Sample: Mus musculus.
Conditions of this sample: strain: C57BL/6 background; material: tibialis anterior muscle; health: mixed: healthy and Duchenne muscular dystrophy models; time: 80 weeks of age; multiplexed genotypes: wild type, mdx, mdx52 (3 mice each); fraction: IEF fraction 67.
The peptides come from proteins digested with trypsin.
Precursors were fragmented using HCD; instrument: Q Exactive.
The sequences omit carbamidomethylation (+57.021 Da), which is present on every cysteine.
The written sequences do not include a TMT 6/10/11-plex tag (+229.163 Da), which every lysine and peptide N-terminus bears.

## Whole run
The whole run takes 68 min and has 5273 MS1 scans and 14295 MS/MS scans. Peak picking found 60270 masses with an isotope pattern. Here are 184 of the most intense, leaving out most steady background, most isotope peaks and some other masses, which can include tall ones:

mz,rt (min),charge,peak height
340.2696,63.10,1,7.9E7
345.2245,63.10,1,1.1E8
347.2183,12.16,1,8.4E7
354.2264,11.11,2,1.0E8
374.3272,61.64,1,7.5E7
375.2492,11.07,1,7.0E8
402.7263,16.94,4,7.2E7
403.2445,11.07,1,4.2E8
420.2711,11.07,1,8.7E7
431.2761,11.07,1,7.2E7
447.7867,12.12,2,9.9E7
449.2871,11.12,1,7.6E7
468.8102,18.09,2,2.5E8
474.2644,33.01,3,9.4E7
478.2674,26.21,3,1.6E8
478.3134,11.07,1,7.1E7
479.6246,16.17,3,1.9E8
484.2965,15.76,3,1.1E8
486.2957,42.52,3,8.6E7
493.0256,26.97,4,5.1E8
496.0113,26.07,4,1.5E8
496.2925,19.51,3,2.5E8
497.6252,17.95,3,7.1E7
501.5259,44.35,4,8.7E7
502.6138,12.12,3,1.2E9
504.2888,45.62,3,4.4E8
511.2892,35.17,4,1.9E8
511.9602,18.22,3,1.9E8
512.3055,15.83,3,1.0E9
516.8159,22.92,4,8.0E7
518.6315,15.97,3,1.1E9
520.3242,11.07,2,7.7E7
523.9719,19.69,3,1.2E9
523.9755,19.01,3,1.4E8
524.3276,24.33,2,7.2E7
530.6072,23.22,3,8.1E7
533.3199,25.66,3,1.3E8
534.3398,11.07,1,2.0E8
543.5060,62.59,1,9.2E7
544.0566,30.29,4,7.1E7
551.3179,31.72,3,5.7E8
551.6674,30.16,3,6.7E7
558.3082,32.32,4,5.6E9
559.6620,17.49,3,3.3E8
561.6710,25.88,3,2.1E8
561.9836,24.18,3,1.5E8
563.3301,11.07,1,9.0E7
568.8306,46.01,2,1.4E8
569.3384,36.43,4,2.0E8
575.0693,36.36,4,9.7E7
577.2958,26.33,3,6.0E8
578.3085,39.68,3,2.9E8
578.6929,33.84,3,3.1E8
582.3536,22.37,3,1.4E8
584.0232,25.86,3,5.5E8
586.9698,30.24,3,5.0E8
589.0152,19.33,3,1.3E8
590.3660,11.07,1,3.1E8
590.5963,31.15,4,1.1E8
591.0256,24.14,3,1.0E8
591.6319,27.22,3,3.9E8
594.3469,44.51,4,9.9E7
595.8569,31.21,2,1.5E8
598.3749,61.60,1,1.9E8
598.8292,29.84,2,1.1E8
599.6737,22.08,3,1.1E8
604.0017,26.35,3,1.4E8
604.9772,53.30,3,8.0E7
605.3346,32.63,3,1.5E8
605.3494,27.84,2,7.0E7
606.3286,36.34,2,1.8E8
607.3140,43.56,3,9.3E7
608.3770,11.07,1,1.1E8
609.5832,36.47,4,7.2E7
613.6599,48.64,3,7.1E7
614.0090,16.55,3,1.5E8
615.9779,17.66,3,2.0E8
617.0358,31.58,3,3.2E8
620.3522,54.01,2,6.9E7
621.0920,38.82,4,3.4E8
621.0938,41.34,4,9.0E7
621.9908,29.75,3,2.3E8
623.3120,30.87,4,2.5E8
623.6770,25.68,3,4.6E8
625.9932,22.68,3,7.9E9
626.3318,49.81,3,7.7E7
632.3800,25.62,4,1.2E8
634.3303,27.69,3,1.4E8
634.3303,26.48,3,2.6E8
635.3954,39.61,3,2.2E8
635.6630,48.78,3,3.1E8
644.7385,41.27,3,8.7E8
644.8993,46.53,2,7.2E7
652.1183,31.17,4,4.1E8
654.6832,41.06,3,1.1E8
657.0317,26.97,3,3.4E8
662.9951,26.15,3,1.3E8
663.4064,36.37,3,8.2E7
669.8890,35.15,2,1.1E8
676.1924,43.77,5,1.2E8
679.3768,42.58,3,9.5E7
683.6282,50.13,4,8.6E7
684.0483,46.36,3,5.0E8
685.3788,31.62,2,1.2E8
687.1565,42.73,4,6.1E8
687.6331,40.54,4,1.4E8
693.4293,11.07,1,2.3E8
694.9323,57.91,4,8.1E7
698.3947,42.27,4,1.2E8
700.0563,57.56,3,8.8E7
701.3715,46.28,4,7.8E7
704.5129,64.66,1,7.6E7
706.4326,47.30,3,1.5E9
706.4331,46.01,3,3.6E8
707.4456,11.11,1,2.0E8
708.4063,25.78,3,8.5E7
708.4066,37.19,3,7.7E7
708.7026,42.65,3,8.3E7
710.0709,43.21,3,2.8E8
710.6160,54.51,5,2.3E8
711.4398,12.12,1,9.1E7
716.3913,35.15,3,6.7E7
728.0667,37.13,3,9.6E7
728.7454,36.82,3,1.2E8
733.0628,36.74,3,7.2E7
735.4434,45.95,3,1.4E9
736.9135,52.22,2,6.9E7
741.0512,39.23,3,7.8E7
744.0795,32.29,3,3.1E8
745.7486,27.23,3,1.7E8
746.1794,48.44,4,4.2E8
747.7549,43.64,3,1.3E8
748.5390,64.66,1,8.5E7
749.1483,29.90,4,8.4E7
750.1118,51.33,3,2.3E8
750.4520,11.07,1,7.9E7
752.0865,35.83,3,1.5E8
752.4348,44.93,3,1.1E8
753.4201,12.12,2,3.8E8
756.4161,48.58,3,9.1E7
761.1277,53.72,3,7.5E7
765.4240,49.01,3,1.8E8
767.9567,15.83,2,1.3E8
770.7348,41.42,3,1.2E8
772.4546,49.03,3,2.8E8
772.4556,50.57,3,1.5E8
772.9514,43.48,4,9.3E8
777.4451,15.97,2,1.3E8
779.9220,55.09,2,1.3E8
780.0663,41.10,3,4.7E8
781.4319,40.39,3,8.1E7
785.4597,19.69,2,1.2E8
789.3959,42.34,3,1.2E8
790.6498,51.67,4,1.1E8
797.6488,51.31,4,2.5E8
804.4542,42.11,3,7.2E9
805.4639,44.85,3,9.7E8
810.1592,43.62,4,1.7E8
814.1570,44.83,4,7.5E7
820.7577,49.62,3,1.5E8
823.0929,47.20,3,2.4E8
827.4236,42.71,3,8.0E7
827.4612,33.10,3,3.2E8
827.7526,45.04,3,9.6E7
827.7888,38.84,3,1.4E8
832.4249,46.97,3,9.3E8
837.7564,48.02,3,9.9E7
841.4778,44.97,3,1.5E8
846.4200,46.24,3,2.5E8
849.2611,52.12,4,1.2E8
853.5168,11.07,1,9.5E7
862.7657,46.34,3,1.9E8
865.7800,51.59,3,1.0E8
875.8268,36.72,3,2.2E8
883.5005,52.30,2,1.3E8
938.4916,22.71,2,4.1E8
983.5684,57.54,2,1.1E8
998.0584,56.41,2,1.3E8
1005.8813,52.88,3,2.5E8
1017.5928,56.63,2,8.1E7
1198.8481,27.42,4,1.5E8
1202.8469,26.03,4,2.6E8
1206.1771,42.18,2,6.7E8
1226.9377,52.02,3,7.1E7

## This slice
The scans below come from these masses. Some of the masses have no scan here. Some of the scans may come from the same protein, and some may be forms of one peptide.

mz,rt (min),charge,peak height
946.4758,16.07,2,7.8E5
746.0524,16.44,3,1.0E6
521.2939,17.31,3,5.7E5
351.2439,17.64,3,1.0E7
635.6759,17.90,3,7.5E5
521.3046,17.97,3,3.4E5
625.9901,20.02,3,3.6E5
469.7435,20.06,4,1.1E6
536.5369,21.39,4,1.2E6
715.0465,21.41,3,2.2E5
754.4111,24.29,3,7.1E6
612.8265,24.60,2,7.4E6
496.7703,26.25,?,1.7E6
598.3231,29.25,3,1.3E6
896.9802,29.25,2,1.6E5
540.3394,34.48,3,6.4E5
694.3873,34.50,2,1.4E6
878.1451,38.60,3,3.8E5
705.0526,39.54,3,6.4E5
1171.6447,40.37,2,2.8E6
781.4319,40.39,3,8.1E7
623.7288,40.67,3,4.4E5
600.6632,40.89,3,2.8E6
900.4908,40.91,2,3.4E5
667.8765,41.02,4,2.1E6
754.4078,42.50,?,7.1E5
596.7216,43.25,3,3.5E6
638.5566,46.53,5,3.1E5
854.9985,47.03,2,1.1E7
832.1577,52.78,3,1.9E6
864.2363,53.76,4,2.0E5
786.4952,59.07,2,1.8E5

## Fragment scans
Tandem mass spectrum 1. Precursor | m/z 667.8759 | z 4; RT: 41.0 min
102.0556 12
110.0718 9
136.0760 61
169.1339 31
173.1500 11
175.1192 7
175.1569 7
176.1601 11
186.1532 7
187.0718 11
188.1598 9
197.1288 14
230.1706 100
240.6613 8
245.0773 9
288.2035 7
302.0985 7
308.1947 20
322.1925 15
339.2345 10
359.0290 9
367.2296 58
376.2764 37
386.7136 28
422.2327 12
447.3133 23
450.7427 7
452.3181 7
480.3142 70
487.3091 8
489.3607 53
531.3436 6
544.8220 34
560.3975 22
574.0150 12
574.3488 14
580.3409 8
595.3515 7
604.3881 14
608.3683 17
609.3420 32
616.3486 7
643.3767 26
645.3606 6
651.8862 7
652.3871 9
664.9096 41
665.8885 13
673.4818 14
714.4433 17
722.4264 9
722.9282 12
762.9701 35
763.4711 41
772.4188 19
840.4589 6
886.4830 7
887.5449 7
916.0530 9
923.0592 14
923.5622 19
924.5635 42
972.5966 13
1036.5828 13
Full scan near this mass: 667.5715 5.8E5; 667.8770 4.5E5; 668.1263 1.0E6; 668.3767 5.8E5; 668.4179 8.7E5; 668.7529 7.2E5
Fragment assignments: 376.2764 y1 +K, 489.3607 y2 +L, 604.3881 y3 +D, 972.5966 y7, 608.3683 y9++ +SR, 664.9096 y10++ +L, 714.4433 y11++ +V, 762.9701 y12++ +P, 609.3420 y15+++ +GED, 367.2296 b1 +H, 480.3142 b2 +L, 240.6613 b2++, 643.3767 b3 +Y, 322.1925 b3++, 772.4188 b4 +E, 386.7136 b4++, 422.2327 b5++ +A, 450.7427 b6++ +G, 339.2345 a1, 452.3181 a2, 169.1339 internal-PV-CO, 187.0718 internal-GE, 197.1288 internal-PV, 245.0773 internal-ED, 302.0985 internal-GED, 102.0556 Imm-E, 110.0718 Imm-H, 136.0760 Imm-Y, 230.1706 intact tag, 763.4711 y12++ isotope
Sequence: HLYEAGEDPVLSRPATVDLK
Match probability: 99%
Other candidates: none found

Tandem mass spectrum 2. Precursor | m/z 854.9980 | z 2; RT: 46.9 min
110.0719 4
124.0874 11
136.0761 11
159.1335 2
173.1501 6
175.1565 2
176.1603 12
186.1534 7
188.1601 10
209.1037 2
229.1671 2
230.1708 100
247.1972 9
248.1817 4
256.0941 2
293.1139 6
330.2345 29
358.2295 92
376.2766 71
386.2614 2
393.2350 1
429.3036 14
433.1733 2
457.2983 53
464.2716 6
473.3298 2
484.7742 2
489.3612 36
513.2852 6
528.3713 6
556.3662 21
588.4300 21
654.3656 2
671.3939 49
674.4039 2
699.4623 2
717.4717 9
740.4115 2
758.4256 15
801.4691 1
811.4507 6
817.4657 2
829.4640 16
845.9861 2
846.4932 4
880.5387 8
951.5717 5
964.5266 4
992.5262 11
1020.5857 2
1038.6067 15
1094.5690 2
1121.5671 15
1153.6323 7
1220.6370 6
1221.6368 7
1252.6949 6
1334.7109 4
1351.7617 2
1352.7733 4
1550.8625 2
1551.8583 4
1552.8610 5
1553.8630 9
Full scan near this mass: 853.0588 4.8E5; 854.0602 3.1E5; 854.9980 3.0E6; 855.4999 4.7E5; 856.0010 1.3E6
Fragment assignments: 376.2766 y1 +K, 489.3612 y2 +I, 588.4300 y3 +V, 717.4717 y4 +E, 880.5387 y5 +Y, 951.5717 y6 +A, 1038.6067 y7 +S, 1153.6323 y8 +D, 1252.6949 y9 +V, 1351.7617 y10 +V, 358.2295 b1 +Q, 457.2983 b2 +V, 556.3662 b3 +V, 671.3939 b4 +D, 758.4256 b5 +S, 829.4640 b6 +A, 992.5262 b7 +Y, 1121.5671 b8 +E, 1220.6370 b9 +V, 699.4623 y4-H2O, 1020.5857 y7-H2O, 654.3656 b4-NH3, 740.4115 b5-H2O, 811.4507 b6-H2O, 330.2345 a1, 429.3036 a2, 528.3713 a3, 801.4691 a6, 964.5266 a7, 845.9861 prec-H2O++, 846.4932 prec-NH3++, 293.1139 internal-YE, 136.0761 Imm-Y, 230.1708 intact tag, 1221.6368 b9 isotope
Sequence: QVVDSAYEVIK
Match probability: 99%
Other candidates: none found

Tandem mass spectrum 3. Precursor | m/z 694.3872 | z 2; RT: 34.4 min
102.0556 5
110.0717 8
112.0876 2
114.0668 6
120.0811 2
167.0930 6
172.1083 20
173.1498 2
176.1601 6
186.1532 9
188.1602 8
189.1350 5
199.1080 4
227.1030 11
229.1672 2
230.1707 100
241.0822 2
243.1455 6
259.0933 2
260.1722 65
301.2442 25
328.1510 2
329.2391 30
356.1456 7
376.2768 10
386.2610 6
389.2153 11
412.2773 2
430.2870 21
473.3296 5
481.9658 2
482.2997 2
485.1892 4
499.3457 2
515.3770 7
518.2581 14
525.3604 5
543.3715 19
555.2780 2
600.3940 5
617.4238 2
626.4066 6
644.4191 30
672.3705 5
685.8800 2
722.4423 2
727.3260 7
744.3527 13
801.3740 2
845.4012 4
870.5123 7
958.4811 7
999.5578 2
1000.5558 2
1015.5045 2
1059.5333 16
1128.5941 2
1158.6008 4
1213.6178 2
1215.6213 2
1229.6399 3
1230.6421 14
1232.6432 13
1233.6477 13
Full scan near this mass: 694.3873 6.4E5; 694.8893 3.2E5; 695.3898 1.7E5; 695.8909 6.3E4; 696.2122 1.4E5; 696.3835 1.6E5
Fragment assignments: 189.1350 y1 +R[Methyl], 260.1722 y2 +A, 389.2153 y3 +E, 518.2581 y4 +E, 744.3527 y6 +PE, 845.4012 y7 +T, 958.4811 y8 +L, 1059.5333 y9 +T, 329.2391 b1 +V, 430.2870 b2 +T, 543.3715 b3 +L, 644.4191 b4 +T, 870.5123 b6 +PE, 999.5578 b7 +E, 1128.5941 b8 +E, 172.1083 y1-NH3, 243.1455 y2-NH3, 727.3260 y6-NH3, 412.2773 b2-H2O, 525.3604 b3-H2O, 626.4066 b4-H2O, 301.2442 a1, 515.3770 a3, 685.8800 prec-NH3++, 199.1080 internal-TP, 227.1030 internal-PE, 241.0822 internal-EE-H2O, 259.0933 internal-EE, 328.1510 internal-TPE, 356.1456 internal-PEE, 485.1892 internal-PEEE, 102.0556 Imm-E, 230.1707 intact tag, 1000.5558 b7 isotope
Sequence: VTLTPEEEAR[Methyl]
Match probability: 90%
Other candidates: none found

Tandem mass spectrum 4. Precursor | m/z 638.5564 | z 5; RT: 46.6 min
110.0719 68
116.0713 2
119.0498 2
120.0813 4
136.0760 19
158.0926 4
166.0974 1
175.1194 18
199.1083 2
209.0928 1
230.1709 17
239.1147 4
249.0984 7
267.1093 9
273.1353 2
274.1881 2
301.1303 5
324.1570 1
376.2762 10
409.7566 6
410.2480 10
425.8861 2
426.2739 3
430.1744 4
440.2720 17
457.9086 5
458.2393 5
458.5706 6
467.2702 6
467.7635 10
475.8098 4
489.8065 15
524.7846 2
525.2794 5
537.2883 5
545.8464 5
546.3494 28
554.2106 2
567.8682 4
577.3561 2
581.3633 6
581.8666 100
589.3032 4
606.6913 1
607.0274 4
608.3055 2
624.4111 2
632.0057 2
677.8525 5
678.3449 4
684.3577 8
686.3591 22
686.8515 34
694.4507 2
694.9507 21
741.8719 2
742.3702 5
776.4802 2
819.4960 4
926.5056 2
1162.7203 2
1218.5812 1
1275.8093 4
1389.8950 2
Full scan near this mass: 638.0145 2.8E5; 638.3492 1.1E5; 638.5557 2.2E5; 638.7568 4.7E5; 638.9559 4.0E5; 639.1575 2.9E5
Fragment assignments: 175.1194 y1 +R, 409.7566 y5++, 467.2702 y6++ +D, 524.7846 y7++ +D, 589.3032 y8++ +E, 686.3591 y10++ +PP, 457.9086 y10+++, 440.2720 b3++ +KYE, 489.8065 b4++ +V, 546.3494 b5++ +L, 1162.7203 b6 +A, 581.8666 b6++, 1275.8093 b7 +L, 694.9507 b8++ +L, 776.4802 b9++ +Y, 606.6913 b11+++ +HE, 158.0926 y1-NH3, 741.8719 y11-H2O++, 742.3702 y11-NH3++, 239.1147 internal-HE-CO, 249.0984 internal-HE-H2O, 267.1093 internal-HE, 273.1353 internal-YH-CO, 301.1303 internal-YH, 324.1570 internal-EPP, 430.1744 internal-YHE, 554.2106 internal-PPEDD, 110.0719 Imm-H, 136.0760 Imm-Y, 230.1709 intact tag, 458.2393 y10+++ isotope, 458.5706 y10+++ 2nd isotope
Sequence: KYEVLALLYHEPPEDDKASQR
Match probability: 99%
Other candidates: none found

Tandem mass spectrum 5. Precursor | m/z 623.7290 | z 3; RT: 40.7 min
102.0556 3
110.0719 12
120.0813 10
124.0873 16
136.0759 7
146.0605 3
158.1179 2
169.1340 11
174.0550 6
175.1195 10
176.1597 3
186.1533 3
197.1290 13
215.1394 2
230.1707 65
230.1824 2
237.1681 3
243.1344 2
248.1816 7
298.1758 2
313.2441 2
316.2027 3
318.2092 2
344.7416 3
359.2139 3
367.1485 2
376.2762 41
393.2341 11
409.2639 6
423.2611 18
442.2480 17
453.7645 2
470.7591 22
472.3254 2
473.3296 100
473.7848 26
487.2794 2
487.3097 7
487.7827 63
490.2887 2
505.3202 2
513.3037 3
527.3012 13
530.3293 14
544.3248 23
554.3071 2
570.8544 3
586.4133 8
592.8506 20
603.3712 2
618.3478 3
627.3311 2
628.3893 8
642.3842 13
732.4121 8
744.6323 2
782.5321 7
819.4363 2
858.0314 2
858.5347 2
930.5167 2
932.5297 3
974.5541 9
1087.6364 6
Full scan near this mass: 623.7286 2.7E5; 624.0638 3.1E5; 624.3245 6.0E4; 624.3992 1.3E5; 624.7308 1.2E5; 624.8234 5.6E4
Fragment assignments: 376.2762 y1 +K, 473.3296 y2 +P, 237.1681 y2++, 586.4133 y3 +I, 782.5321 y5 +PV, 359.2139 b1 +E, 423.2611 b3++ +KE, 974.5541 b4 +E, 487.7827 b4++, 1087.6364 b5 +L, 544.3248 b5++, 592.8506 b6++ +P, 642.3842 b7++ +V, 169.1340 internal-PV-CO, 197.1290 internal-PV, 215.1394 internal-EL-CO, 243.1344 internal-EL, 487.3097 internal-KE, 102.0556 Imm-E, 230.1707 intact tag
Sequence: EKEELPVIPK
Match probability: 99%
Other candidates: none found

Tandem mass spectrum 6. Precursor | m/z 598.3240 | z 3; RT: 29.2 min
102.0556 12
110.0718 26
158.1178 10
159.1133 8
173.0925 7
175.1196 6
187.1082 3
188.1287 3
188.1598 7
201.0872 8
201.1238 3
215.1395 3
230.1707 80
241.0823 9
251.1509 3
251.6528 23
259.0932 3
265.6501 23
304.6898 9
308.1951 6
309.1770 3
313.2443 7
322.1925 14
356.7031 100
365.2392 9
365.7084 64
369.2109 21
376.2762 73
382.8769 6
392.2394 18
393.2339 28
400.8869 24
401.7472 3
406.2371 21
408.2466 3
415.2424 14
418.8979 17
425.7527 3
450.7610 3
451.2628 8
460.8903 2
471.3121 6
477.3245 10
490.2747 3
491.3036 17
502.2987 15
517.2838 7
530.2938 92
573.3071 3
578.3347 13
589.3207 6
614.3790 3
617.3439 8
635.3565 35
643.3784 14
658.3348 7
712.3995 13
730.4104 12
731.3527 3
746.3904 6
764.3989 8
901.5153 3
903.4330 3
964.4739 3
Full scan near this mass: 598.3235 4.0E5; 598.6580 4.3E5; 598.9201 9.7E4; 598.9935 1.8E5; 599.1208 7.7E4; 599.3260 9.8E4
Fragment assignments: 376.2762 y1 +K, 491.3036 y2 +D, 578.3347 y3 +S, 635.3565 y4 +G, 764.3989 y5 +E, 964.4739 y7 +AE, 393.2339 b1 +Y, 530.2938 b2 +H, 265.6501 b2++, 643.3784 b3 +I, 322.1925 b3++, 730.4104 b4 +S, 365.7084 b4++, 415.2424 b5++ +V, 450.7610 b6++ +A, 617.3439 y4-H2O, 309.1770 y4-H2O++, 746.3904 y5-H2O, 712.3995 b4-H2O, 356.7031 b4-H2O++, 406.2371 b5-H2O++, 365.2392 a1, 502.2987 a2, 159.1133 internal-SV-CO, 173.0925 internal-AE-CO, 187.1082 internal-SV, 201.0872 internal-AE, 201.1238 internal-IS, 241.0823 internal-EE-H2O, 251.1509 internal-HI, 259.0932 internal-EE, 102.0556 Imm-E, 110.0718 Imm-H, 230.1707 intact tag
Sequence: YHISVAEEGSDK
Match probability: 99%
Other candidates: none found

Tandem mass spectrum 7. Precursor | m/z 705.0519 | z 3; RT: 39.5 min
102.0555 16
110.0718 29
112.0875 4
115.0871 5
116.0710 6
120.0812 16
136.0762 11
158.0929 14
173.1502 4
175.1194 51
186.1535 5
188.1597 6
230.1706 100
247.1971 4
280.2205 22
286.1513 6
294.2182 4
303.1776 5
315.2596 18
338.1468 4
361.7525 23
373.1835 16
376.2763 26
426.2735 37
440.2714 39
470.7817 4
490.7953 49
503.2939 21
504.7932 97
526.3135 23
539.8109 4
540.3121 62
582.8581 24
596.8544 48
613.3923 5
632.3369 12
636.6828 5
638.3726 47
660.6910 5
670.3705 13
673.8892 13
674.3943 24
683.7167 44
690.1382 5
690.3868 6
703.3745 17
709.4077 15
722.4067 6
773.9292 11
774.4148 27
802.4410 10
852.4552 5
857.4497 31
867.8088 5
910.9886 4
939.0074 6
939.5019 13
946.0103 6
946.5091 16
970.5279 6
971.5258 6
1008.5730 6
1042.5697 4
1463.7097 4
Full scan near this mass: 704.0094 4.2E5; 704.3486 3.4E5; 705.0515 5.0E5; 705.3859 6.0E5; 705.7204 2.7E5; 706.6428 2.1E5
Fragment assignments: 175.1194 y1 +R, 303.1776 y2 +Q, 503.2939 y4 +IS, 632.3369 y5 +E, 703.3745 y6 +A, 774.4148 y7 +A, 294.2182 b1++ +K, 440.2714 b3++ +YE, 1008.5730 b4 +E, 504.7932 b4++, 540.3121 b5++ +A, 596.8544 b6++ +L, 670.3705 b7++ +M[Oxidation], 158.0929 y1-NH3, 286.1513 y2-NH3, 373.1835 y3-NH3, 857.4497 y8-CH4SO, 970.5279 y9-CH4SO, 683.7167 prec-CH4SO+++, 102.0555 Imm-E, 112.0875 Imm-R-NH3, 136.0762 Imm-Y, 230.1706 intact tag, 971.5258 y9-CH4SO isotope
Sequence: KYEEALM[Oxidation]AAEISQR
Match probability: 99%
Other candidates: none found

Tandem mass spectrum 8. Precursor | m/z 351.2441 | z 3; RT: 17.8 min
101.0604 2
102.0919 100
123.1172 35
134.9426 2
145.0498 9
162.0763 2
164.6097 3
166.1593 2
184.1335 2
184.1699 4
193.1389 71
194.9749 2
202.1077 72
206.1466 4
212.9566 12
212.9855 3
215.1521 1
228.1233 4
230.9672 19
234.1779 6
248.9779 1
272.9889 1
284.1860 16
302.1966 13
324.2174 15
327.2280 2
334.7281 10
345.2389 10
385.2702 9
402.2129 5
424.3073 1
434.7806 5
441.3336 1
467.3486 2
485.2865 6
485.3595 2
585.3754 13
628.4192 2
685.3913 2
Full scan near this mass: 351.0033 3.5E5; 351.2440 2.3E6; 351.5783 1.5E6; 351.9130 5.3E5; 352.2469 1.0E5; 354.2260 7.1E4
Fragment assignments: no assignments
Sequence: unknown

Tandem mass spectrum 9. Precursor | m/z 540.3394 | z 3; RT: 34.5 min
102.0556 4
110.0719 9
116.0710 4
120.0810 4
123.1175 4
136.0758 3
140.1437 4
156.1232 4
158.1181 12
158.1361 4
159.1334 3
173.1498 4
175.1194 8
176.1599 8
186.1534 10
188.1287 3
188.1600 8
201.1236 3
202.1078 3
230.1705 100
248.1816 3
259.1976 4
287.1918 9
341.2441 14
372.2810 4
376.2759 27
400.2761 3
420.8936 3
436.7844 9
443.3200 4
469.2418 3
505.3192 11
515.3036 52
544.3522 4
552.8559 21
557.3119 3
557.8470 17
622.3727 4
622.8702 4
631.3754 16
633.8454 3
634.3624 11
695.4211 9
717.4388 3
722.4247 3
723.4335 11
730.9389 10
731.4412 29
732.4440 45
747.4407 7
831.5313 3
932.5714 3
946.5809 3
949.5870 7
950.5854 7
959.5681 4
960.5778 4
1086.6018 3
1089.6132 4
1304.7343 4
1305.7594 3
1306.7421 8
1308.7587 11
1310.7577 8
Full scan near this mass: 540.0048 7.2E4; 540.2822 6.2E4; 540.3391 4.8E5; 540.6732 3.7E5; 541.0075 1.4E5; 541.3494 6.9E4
Fragment assignments: 376.2759 y1 +K, 505.3192 y2 +E, 634.3624 y3 +E, 747.4407 y4 +L, 552.8559 y5++ +K, 287.1918 b1 +G, 400.2761 b2 +L, 515.3036 b3 +D, 436.7844 b4++ +K, 557.8470 b6++ +LE, 622.3727 b7++ +E, 259.1976 a1, 372.2810 a2, 102.0556 Imm-E, 230.1705 intact tag, 622.8702 b7++ isotope
Sequence: GLDKLEEK
Match probability: 99%
Other candidates: none found

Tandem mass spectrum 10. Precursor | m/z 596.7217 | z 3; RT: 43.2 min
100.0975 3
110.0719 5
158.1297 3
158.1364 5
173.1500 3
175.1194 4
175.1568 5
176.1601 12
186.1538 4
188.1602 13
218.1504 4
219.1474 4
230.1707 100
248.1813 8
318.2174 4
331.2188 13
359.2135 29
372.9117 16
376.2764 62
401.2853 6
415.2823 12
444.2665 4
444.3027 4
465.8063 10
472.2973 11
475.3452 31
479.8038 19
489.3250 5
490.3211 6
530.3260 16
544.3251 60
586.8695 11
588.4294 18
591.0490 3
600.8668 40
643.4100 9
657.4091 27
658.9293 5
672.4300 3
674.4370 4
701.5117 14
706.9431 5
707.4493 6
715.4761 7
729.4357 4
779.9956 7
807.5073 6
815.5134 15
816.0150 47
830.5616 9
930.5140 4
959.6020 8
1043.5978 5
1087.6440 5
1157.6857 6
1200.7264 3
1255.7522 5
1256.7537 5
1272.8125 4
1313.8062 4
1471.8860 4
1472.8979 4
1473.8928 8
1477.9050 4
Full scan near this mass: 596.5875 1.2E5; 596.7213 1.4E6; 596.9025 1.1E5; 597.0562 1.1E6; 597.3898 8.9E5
Fragment assignments: 376.2764 y1 +K, 475.3452 y2 +V, 588.4294 y3 +L, 701.5117 y4 +L, 830.5616 y5 +E, 959.6020 y6 +E, 658.9293 y7++ +K, 715.4761 y8++ +L, 359.2135 b1 +E, 472.2973 b2 +L, 415.2823 b3++ +K, 479.8038 b4++ +E, 1087.6440 b5 +E, 544.3251 b5++, 1200.7264 b6 +L, 600.8668 b6++, 1313.8062 b7 +L, 657.4091 b7++, 706.9431 b8++ +V, 331.2188 a1, 444.3027 a2, 591.0490 prec-NH3+++, 729.4357 internal-LKEE, 230.1707 intact tag, 707.4493 b8++ isotope
Sequence: ELKEELLVK
Match probability: 99%
Other candidates: none found

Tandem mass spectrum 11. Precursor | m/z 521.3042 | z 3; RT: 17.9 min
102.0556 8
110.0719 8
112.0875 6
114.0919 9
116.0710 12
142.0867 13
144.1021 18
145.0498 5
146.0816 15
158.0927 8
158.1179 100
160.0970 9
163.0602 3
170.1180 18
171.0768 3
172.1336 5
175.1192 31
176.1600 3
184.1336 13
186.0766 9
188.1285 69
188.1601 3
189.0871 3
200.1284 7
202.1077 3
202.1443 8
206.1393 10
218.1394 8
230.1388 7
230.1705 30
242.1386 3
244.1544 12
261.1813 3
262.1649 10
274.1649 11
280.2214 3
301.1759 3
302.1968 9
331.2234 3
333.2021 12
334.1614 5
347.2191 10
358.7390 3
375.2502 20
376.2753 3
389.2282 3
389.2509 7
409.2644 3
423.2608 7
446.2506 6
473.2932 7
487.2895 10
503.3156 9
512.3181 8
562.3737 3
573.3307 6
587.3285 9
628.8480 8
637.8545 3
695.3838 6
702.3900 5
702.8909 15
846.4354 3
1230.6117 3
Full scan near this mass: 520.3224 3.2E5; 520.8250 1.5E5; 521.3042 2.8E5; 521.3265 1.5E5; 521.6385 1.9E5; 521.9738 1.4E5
Fragment assignments: 175.1192 y1 +R, 389.2509 y3 +TL, 846.4354 y7, 358.7390 b2++ +KE, 423.2608 b3++ +E, 487.2895 b4++ +Q, 587.3285 b6++ +AE, 637.8545 b7++ +T, 158.0927 y1-NH3, 628.8480 b7-H2O++, 102.0556 Imm-E, 112.0875 Imm-R-NH3, 230.1705 intact tag
Sequence: KEEQAETLR
Match probability: 90%
Other candidates: none found

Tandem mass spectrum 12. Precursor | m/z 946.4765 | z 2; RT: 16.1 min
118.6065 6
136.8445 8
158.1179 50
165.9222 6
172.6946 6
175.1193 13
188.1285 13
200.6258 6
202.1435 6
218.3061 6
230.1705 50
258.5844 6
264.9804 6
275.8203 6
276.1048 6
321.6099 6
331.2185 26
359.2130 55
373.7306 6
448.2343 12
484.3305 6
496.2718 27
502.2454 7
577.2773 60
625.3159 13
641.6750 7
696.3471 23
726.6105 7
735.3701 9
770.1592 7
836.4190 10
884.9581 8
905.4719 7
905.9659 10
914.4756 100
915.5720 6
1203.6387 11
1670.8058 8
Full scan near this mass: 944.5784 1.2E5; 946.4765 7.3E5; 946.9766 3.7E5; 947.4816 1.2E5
Fragment assignments: 175.1193 y1 +R, 448.2343 y3 +LC, 577.2773 y4 +E, 359.2130 b1 +E, 496.2718 b2 +H, 625.3159 b3 +E, 696.3471 b4 +A, 1203.6387 y8-CH4SO, 331.2185 a1, 914.4756 prec-CH4SO++, 230.1705 intact tag
Sequence: EHEAM[Oxidation]KDELCR
Match probability: 99%
Other candidates: none found

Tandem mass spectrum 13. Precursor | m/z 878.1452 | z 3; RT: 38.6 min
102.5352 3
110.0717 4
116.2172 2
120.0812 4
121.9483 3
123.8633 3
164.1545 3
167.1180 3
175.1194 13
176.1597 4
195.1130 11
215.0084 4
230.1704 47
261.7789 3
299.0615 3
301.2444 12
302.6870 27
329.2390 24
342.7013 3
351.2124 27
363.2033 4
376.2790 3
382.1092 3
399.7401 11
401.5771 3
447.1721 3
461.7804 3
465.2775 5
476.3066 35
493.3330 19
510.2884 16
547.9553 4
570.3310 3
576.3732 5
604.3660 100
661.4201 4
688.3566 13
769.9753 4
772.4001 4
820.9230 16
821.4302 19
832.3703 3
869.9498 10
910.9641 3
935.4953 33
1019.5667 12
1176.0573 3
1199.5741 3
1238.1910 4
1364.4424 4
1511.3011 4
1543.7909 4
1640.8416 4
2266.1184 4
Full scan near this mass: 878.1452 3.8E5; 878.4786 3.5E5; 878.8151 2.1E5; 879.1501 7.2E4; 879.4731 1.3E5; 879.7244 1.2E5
Fragment assignments: 175.1194 y1 +R, 661.4201 y3 +KE, 1019.5667 y7, 510.2884 y7++, 688.3566 y11++, 1543.7909 y13 +PA, 772.4001 y13++, 1640.8416 y14 +P, 820.9230 y14++, 329.2390 b1 +V, 476.3066 b2 +F, 604.3660 b3 +Q, 301.2444 a1, 576.3732 a3, 167.1180 internal-PP-CO, 195.1130 internal-PP, 363.2033 internal-PPPA, 120.0812 Imm-F, 230.1704 intact tag, 821.4302 y14++ isotope
Sequence: VFQPPPPPPAPSGDGATEKER
Match probability: 90%
Other candidates: none found

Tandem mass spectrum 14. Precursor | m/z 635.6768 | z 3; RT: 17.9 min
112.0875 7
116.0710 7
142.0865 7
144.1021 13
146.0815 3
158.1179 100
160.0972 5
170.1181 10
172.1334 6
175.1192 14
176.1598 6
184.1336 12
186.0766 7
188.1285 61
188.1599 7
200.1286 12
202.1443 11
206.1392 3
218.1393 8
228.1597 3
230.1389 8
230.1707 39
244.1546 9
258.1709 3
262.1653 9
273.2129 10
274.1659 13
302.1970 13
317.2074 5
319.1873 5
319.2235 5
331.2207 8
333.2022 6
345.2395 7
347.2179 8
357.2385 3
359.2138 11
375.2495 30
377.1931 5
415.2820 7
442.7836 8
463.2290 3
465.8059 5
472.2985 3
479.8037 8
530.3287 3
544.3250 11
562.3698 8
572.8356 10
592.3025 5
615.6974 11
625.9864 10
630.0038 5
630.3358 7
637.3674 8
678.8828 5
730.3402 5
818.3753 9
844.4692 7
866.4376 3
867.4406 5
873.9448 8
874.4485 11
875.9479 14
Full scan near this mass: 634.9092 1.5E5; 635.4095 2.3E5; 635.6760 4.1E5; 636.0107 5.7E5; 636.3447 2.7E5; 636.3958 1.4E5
Fragment assignments: 175.1192 y1 +R, 463.2290 y4 +SSN, 818.3753 y8, 359.2138 b1 +E, 472.2985 b2 +L, 415.2820 b3++ +K, 479.8037 b4++ +E, 544.3250 b5++ +E, 572.8356 b6++ +G, 331.2207 a1, 630.0038 prec-NH3+++, 112.0875 Imm-R-NH3, 230.1707 intact tag, 630.3358 prec-NH3+++ isotope
Sequence: ELKEEGPNSSSNR
Match probability: 90%
Other candidates: none found

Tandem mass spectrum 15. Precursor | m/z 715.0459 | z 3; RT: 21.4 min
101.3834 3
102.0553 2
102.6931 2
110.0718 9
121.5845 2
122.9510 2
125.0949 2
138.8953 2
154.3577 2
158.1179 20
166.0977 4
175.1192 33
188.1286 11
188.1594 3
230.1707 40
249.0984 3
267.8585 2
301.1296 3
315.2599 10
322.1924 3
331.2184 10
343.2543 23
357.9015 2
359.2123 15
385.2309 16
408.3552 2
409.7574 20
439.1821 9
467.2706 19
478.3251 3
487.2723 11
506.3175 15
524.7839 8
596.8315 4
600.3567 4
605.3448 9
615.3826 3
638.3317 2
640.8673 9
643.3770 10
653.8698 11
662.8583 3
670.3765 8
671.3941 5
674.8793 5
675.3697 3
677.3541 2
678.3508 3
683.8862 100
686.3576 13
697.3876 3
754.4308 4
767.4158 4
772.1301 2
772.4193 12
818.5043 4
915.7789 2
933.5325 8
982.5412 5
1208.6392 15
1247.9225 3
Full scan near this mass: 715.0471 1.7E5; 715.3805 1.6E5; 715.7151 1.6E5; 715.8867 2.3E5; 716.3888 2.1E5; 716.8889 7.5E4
Compared with scan 4, this peptide measures about 1045.63 Da lighter. The peaks in common include scan 4's y1, y5++, y6++, y7++ and y10++.
Fragment assignments: 175.1192 y1 +R, 818.5043 y5, 409.7574 y5++, 933.5325 y6 +D, 467.2706 y6++, 524.7839 y7++ +D, 686.3576 y10++ +PPE, 343.2543 b1 +L, 506.3175 b2 +Y, 643.3770 b3 +H, 322.1924 b3++, 772.4193 b4 +E, 677.3541 y10-H2O++, 315.2599 a1, 478.3251 a2, 615.3826 a3, 439.1821 internal-PPED, 102.0553 Imm-E, 110.0718 Imm-H, 230.1707 intact tag
Sequence: LYHEPPEDDKASQR
Match probability: 99%
Other candidates: none found

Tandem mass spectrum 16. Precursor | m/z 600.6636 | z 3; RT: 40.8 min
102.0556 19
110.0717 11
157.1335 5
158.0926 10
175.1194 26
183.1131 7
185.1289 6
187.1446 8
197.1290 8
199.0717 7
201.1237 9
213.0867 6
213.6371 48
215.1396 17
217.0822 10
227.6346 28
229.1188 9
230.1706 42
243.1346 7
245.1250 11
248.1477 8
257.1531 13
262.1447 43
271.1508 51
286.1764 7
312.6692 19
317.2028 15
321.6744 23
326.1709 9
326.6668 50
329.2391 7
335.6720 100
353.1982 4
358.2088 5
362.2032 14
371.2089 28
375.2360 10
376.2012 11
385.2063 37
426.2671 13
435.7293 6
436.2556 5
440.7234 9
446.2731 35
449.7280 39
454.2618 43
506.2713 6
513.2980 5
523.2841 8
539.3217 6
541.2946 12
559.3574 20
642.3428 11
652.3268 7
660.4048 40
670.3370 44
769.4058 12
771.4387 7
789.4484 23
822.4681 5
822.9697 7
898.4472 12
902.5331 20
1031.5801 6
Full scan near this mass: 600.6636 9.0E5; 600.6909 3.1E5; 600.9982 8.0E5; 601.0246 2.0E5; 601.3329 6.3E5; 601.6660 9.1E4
Fragment assignments: 175.1194 y1 +R, 375.2360 y3 +LS, 446.2731 y4 +A, 559.3574 y5 +L, 660.4048 y6 +T, 789.4484 y7 +E, 902.5331 y8 +L, 1031.5801 y9 +E, 317.2028 b1 +S, 454.2618 b2 +H, 227.6346 b2++, 541.2946 b3 +S, 271.1508 b3++, 670.3370 b4 +E, 335.6720 b4++, 769.4058 b5 +V, 385.2063 b5++, 898.4472 b6 +E, 449.7280 b6++, 506.2713 b7++ +L, 158.0926 y1-NH3, 245.1250 y2-NH3, 358.2088 y3-NH3, 771.4387 y7-H2O, 436.2556 b2-H2O, 523.2841 b3-H2O, 262.1447 b3-H2O++, 652.3268 b4-H2O, 326.6668 b4-H2O++, 376.2012 b5-H2O++, 440.7234 b6-H2O++, 426.2671 a2, 513.2980 a3, 642.3428 a4, 157.1335 internal-LA-CO, 183.1131 internal-LS-H2O, 185.1289 internal-LA, 187.1446 internal-TL-CO, 197.1290 internal-TL-H2O, 199.0717 internal-SE-H2O, 201.1237 internal-LS, 215.1396 internal-TL, 217.0822 internal-SE, 229.1188 internal-EV, 243.1346 internal-EL, 286.1764 internal-TLA, 102.0556 Imm-E, 110.0717 Imm-H, 230.1706 intact tag
Sequence: SHSEVELETLALSR
Match probability: 99%
Other candidates: none found

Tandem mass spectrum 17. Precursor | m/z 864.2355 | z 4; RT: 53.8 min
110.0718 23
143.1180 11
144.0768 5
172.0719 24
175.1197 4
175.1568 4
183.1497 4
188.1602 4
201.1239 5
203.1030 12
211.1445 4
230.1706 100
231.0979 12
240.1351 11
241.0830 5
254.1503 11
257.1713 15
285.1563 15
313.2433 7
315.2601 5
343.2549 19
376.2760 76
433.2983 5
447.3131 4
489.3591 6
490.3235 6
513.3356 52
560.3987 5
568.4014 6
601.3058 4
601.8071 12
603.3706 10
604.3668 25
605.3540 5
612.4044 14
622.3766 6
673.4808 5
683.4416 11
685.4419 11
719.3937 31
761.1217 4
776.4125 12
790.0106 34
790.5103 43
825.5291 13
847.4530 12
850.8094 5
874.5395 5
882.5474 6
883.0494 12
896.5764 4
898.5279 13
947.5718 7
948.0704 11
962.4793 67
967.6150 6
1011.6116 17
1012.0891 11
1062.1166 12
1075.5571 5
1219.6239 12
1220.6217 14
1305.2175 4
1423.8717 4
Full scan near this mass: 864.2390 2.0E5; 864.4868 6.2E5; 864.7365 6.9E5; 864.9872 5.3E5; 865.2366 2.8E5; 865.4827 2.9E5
Fragment assignments: 376.2760 y1 +K, 513.3356 y2 +H, 257.1713 y2++, 612.4044 y3 +V, 683.4416 y4 +A, 898.5279 y6 +SQ, 1011.6116 y7 +L, 790.0106 y10++ +PLK, 825.5291 y11++ +A, 882.5474 y12++ +N, 1062.1166 y15++ +TEE, 343.2549 b1 +I, 490.3235 b2 +F, 604.3668 b3 +N, 315.2601 a1, 568.4014 internal-PLK, 896.5764 internal-PLKLSQ, 110.0718 Imm-H, 230.1706 intact tag, 790.5103 y10++ isotope, 883.0494 y12++ isotope
Sequence: IFNNGADLSGITEENAPLKLSQAVHK
Match probability: 90%
Other candidates: none found

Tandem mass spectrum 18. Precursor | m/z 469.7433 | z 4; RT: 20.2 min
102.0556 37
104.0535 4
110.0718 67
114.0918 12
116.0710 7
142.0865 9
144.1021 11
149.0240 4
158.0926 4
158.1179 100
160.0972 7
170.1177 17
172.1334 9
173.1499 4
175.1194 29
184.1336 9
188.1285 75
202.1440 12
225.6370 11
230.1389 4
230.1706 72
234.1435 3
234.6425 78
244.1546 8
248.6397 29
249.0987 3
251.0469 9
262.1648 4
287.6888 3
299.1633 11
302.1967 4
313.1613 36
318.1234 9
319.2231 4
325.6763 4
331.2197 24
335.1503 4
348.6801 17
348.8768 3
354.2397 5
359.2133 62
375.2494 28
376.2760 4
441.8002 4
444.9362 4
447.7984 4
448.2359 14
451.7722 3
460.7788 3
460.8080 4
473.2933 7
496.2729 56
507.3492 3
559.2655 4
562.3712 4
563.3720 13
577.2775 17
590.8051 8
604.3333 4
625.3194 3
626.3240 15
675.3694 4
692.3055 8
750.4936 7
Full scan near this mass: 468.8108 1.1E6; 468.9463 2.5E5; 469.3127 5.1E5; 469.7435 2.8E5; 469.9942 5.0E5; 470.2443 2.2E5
Relative to scan 12, the neutral mass is about 15.99 Da lighter. Recurring here: that scan's b1, b2, b3, y1, y3 and y4.
Fragment assignments: 175.1194 y1 +R, 335.1503 y2 +C, 448.2359 y3 +L, 577.2775 y4 +E, 692.3055 y5 +D, 590.8051 y7++ +MK, 626.3240 y8++ +A, 359.2133 b1 +E, 496.2729 b2 +H, 248.6397 b2++, 625.3194 b3 +E, 313.1613 b3++, 348.6801 b4++ +A, 158.0926 y1-NH3, 318.1234 y2-NH3, 559.2655 y4-H2O, 331.2197 a1, 604.3333 internal-MKD, 675.3694 internal-AMKD, 102.0556 Imm-E, 104.0535 Imm-M, 110.0718 Imm-H, 230.1706 intact tag
Sequence: EHEAMKDELCR
Match probability: 99%
Other candidates: none found

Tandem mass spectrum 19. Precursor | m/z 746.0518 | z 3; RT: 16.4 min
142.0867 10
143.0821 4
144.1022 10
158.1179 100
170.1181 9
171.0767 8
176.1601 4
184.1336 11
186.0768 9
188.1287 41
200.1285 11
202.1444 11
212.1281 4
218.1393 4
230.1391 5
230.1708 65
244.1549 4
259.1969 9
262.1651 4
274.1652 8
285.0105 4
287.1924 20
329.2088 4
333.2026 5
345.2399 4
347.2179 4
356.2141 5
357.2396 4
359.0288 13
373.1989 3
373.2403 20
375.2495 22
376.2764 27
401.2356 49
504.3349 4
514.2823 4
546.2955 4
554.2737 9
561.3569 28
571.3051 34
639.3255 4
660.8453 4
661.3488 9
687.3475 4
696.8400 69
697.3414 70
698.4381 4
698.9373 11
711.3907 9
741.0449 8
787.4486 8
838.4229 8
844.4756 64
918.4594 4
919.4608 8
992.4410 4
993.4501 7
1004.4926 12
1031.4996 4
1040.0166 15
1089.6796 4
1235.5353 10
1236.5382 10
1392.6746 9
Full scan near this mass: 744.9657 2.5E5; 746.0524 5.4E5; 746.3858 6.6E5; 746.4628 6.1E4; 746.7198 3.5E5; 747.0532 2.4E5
Fragment assignments: 376.2764 y1 +K, 504.3349 y2 +Q, 561.3569 y3 +G, 787.4486 y5 +PE, 844.4756 y6 +G, 918.4594 y16++, 287.1924 b1 +G, 401.2356 b2 +N, 514.2823 b3 +P[Oxidation], 571.3051 b4 +G, 838.4229 b7 +PP[Oxidation]G, 546.2955 b9++ +PR, 639.3255 b11++ +GE, 1392.6746 b12 +D, 696.8400 b12++, 244.1549 y2-NH3++, 554.2737 b4-NH3, 259.1969 a1, 373.2403 a2, 230.1708 intact tag, 697.3414 b12++ isotope
Sequence: GNP[Oxidation]GPP[Oxidation]GPRGEDGPEGQK
Match probability: 70%
Other candidates: other, probability 30%

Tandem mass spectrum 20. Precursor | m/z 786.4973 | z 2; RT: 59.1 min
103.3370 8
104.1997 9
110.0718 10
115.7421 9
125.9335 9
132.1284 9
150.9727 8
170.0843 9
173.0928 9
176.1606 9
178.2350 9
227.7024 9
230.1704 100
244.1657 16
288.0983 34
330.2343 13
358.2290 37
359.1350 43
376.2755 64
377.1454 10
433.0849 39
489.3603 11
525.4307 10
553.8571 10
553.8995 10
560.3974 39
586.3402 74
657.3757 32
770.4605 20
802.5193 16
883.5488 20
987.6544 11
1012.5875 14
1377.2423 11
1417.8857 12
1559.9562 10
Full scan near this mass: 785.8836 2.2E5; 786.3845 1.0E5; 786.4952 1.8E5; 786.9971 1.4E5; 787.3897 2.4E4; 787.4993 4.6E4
Fragment assignments: 376.2755 y1 +K, 489.3603 y2 +L, 560.3974 y3 +A, 802.5193 y5 +LE, 358.2290 b1 +Q, 586.3402 b3 +LD, 657.3757 b4 +A, 770.4605 b5 +L, 883.5488 b6 +L, 1012.5875 b7 +E, 330.2343 a1, 230.1704 intact tag
Sequence: QLDALLEALK
Match probability: 99%
Other candidates: none found

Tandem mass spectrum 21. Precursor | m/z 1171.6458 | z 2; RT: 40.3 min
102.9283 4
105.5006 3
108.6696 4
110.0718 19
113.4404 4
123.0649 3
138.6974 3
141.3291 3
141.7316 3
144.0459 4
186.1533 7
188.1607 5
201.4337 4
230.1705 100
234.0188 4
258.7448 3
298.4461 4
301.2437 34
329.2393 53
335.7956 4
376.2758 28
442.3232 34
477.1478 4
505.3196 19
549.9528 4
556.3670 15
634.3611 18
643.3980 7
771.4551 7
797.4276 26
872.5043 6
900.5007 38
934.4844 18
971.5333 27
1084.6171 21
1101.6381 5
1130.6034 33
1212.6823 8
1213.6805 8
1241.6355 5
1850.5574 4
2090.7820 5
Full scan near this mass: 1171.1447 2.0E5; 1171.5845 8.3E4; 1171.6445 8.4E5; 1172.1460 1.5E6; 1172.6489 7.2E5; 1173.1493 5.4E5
Fragment assignments: 376.2758 y1 +K, 505.3196 y2 +E, 634.3611 y3 +E, 797.4276 y4 +Y, 934.4844 y5 +H, 1130.6034 y7 +PV, 329.2393 b1 +V, 442.3232 b2 +L, 556.3670 b3 +N, 643.3980 b4 +S, 771.4551 b5 +Q, 900.5007 b6 +E, 971.5333 b7 +A, 1084.6171 b8 +L, 1212.6823 b9 +Q, 1241.6355 y8-NH3, 301.2437 a1, 872.5043 a6, 110.0718 Imm-H, 230.1705 intact tag, 1213.6805 b9 isotope
Sequence: VLNSQEALQPVHYEEK
Match probability: 99%
Other candidates: none found

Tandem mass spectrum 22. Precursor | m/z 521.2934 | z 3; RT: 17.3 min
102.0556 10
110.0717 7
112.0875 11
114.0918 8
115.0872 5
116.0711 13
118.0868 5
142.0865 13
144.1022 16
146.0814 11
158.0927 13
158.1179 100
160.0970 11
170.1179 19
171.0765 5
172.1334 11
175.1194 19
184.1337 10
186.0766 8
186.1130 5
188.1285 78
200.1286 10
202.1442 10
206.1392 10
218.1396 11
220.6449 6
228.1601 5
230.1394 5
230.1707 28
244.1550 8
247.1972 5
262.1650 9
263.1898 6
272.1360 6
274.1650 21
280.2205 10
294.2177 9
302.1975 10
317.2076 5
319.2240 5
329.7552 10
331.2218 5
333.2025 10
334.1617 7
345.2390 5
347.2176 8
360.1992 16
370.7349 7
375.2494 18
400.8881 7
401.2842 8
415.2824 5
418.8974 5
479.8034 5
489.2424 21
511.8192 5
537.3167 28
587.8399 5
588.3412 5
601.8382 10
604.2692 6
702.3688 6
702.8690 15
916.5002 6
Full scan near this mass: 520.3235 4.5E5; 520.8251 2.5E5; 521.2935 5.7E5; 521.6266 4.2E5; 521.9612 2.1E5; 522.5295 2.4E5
Fragment assignments: 175.1194 y1 +R, 360.1992 y4 +AGG, 489.2424 y5 +E, 604.2692 y6 +D, 294.2177 b1++ +K, 415.2824 b3++ +VE[Methyl], 479.8034 b4++ +E, 537.3167 b5++ +D, 601.8382 b6++ +E, 158.0927 y1-NH3, 272.1360 y3-NH3, 102.0556 Imm-E, 112.0875 Imm-R-NH3, 230.1707 intact tag
Sequence: KVE[Methyl]EDEAGGR
Match probability: 80%
Other candidates: KVEE[Methyl]DEAGGR, probability 10%

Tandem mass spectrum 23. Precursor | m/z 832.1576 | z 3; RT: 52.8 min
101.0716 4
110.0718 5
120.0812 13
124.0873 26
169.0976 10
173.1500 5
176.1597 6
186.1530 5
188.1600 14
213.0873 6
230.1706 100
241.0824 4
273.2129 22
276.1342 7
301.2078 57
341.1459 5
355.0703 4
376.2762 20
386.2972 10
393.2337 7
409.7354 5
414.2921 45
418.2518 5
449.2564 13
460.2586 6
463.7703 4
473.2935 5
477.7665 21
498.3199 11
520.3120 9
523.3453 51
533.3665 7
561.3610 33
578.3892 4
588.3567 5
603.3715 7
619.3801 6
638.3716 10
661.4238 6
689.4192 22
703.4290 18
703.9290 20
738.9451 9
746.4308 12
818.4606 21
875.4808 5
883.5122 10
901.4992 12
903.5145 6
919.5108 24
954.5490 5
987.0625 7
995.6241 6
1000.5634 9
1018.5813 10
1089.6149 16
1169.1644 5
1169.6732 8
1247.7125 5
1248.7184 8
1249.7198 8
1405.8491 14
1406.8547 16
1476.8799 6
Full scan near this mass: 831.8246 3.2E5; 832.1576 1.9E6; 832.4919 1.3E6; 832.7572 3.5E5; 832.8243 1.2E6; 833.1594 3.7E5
Fragment assignments: 376.2762 y1 +K, 523.3453 y2 +F, 638.3716 y3 +D, 995.6241 y4 +K, 498.3199 y4++, 619.3801 y6++ +IE, 1405.8491 y8 +PA, 703.4290 y8++, 1476.8799 y9 +A, 738.9451 y9++, 301.2078 b1 +A, 414.2921 b2 +L, 561.3610 b3 +F, 689.4192 b4 +Q, 818.4606 b5 +E, 919.5108 b6 +T, 1018.5813 b7 +V, 1089.6149 b8 +A, 901.4992 b6-H2O, 1000.5634 b7-H2O, 273.2129 a1, 386.2972 a2, 533.3665 a3, 661.4238 a4, 169.0976 internal-AP, 276.1342 internal-FQ, 473.2935 internal-KD, 883.5122 internal-PAIEKD, 101.0716 Imm-Q, 120.0812 Imm-F, 230.1706 intact tag, 703.9290 y8++ isotope, 1406.8547 y8 isotope
Sequence: ALFQETVAPAIEKDFK
Match probability: 99%
Other candidates: none found

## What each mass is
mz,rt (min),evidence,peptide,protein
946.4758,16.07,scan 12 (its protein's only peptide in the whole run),EHEAM[Oxidation]KDELCR,Mfap5 (rests on one peptide)
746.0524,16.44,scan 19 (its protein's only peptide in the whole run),GNP[Oxidation]GPP[Oxidation]GPRGEDGPEGQK (uncertain),"Col5a3, if the peptide is right (rests on one peptide)"
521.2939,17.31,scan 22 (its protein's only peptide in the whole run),KVE[Methyl]EDEAGGR (site uncertain),Ufd1 (rests on one peptide)
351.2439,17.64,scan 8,unknown,-
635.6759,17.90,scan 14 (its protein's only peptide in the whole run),ELKEEGPNSSSNR,Tacc2 (rests on one peptide)
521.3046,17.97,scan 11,KEEQAETLR,Macf1
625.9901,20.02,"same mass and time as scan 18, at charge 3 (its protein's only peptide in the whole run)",EHEAMKDELCR,Mfap5 (rests on one peptide)
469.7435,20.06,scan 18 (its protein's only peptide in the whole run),EHEAMKDELCR,Mfap5 (rests on one peptide)
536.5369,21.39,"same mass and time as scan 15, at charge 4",LYHEPPEDDKASQR,Casq1
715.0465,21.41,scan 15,LYHEPPEDDKASQR,Casq1
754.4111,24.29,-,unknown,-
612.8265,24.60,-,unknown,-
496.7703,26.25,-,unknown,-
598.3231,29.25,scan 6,YHISVAEEGSDK,Vps13a
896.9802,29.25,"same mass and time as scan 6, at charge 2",YHISVAEEGSDK,Vps13a
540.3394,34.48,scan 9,GLDKLEEK,Plin5
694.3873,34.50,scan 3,VTLTPEEEAR[Methyl],Ldha
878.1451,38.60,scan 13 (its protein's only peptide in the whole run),VFQPPPPPPAPSGDGATEKER,Ppp1r9b (rests on one peptide)
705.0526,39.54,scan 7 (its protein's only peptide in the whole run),KYEEALM[Oxidation]AAEISQR,Vps41 (rests on one peptide)
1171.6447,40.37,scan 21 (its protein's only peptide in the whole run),VLNSQEALQPVHYEEK,Maob (rests on one peptide)
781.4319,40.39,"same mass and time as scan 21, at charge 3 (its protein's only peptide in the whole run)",VLNSQEALQPVHYEEK,Maob (rests on one peptide)
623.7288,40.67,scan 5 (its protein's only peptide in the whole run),EKEELPVIPK,Ccdc86 (rests on one peptide)
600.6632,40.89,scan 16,SHSEVELETLALSR,Plin5
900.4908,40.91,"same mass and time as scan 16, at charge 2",SHSEVELETLALSR,Plin5
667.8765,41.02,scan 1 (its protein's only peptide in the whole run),HLYEAGEDPVLSRPATVDLK,Man2b2 (rests on one peptide)
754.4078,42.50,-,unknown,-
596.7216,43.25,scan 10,ELKEELLVK,Macf1
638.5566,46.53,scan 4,KYEVLALLYHEPPEDDKASQR,Casq1
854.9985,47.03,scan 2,QVVDSAYEVIK,Ldha
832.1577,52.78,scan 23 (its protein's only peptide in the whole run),ALFQETVAPAIEKDFK,Mrpl41 (rests on one peptide)
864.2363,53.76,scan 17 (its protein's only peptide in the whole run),IFNNGADLSGITEENAPLKLSQAVHK,Serpina1a (or a close relative) (rests on one peptide)
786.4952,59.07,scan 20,QLDALLEALK,Lamb2

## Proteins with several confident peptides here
- Scans 2 and 3: 2 peptides of L-lactate dehydrogenase A chain (Ldha, P06151). These scans cover residues 233-243 and 306-315 of its 332 residues.
- Scans 4 and 15: 2 peptides of Calsequestrin-1 (Casq1, O09165). These scans cover residues 63-83 of its 405 residues.
- Scans 9 and 16: 2 peptides of Perilipin-5 (Plin5, Q8BVZ1). These scans cover residues 111-118 and 290-303 of its 463 residues.
- Scans 10 and 11: 2 peptides of Microtubule-actin cross-linking factor 1, isoforms 1/2/3/4 (Macf1, Q9QXZ0). These scans cover residues 2120-2128 and 2222-2230 of its 7354 residues.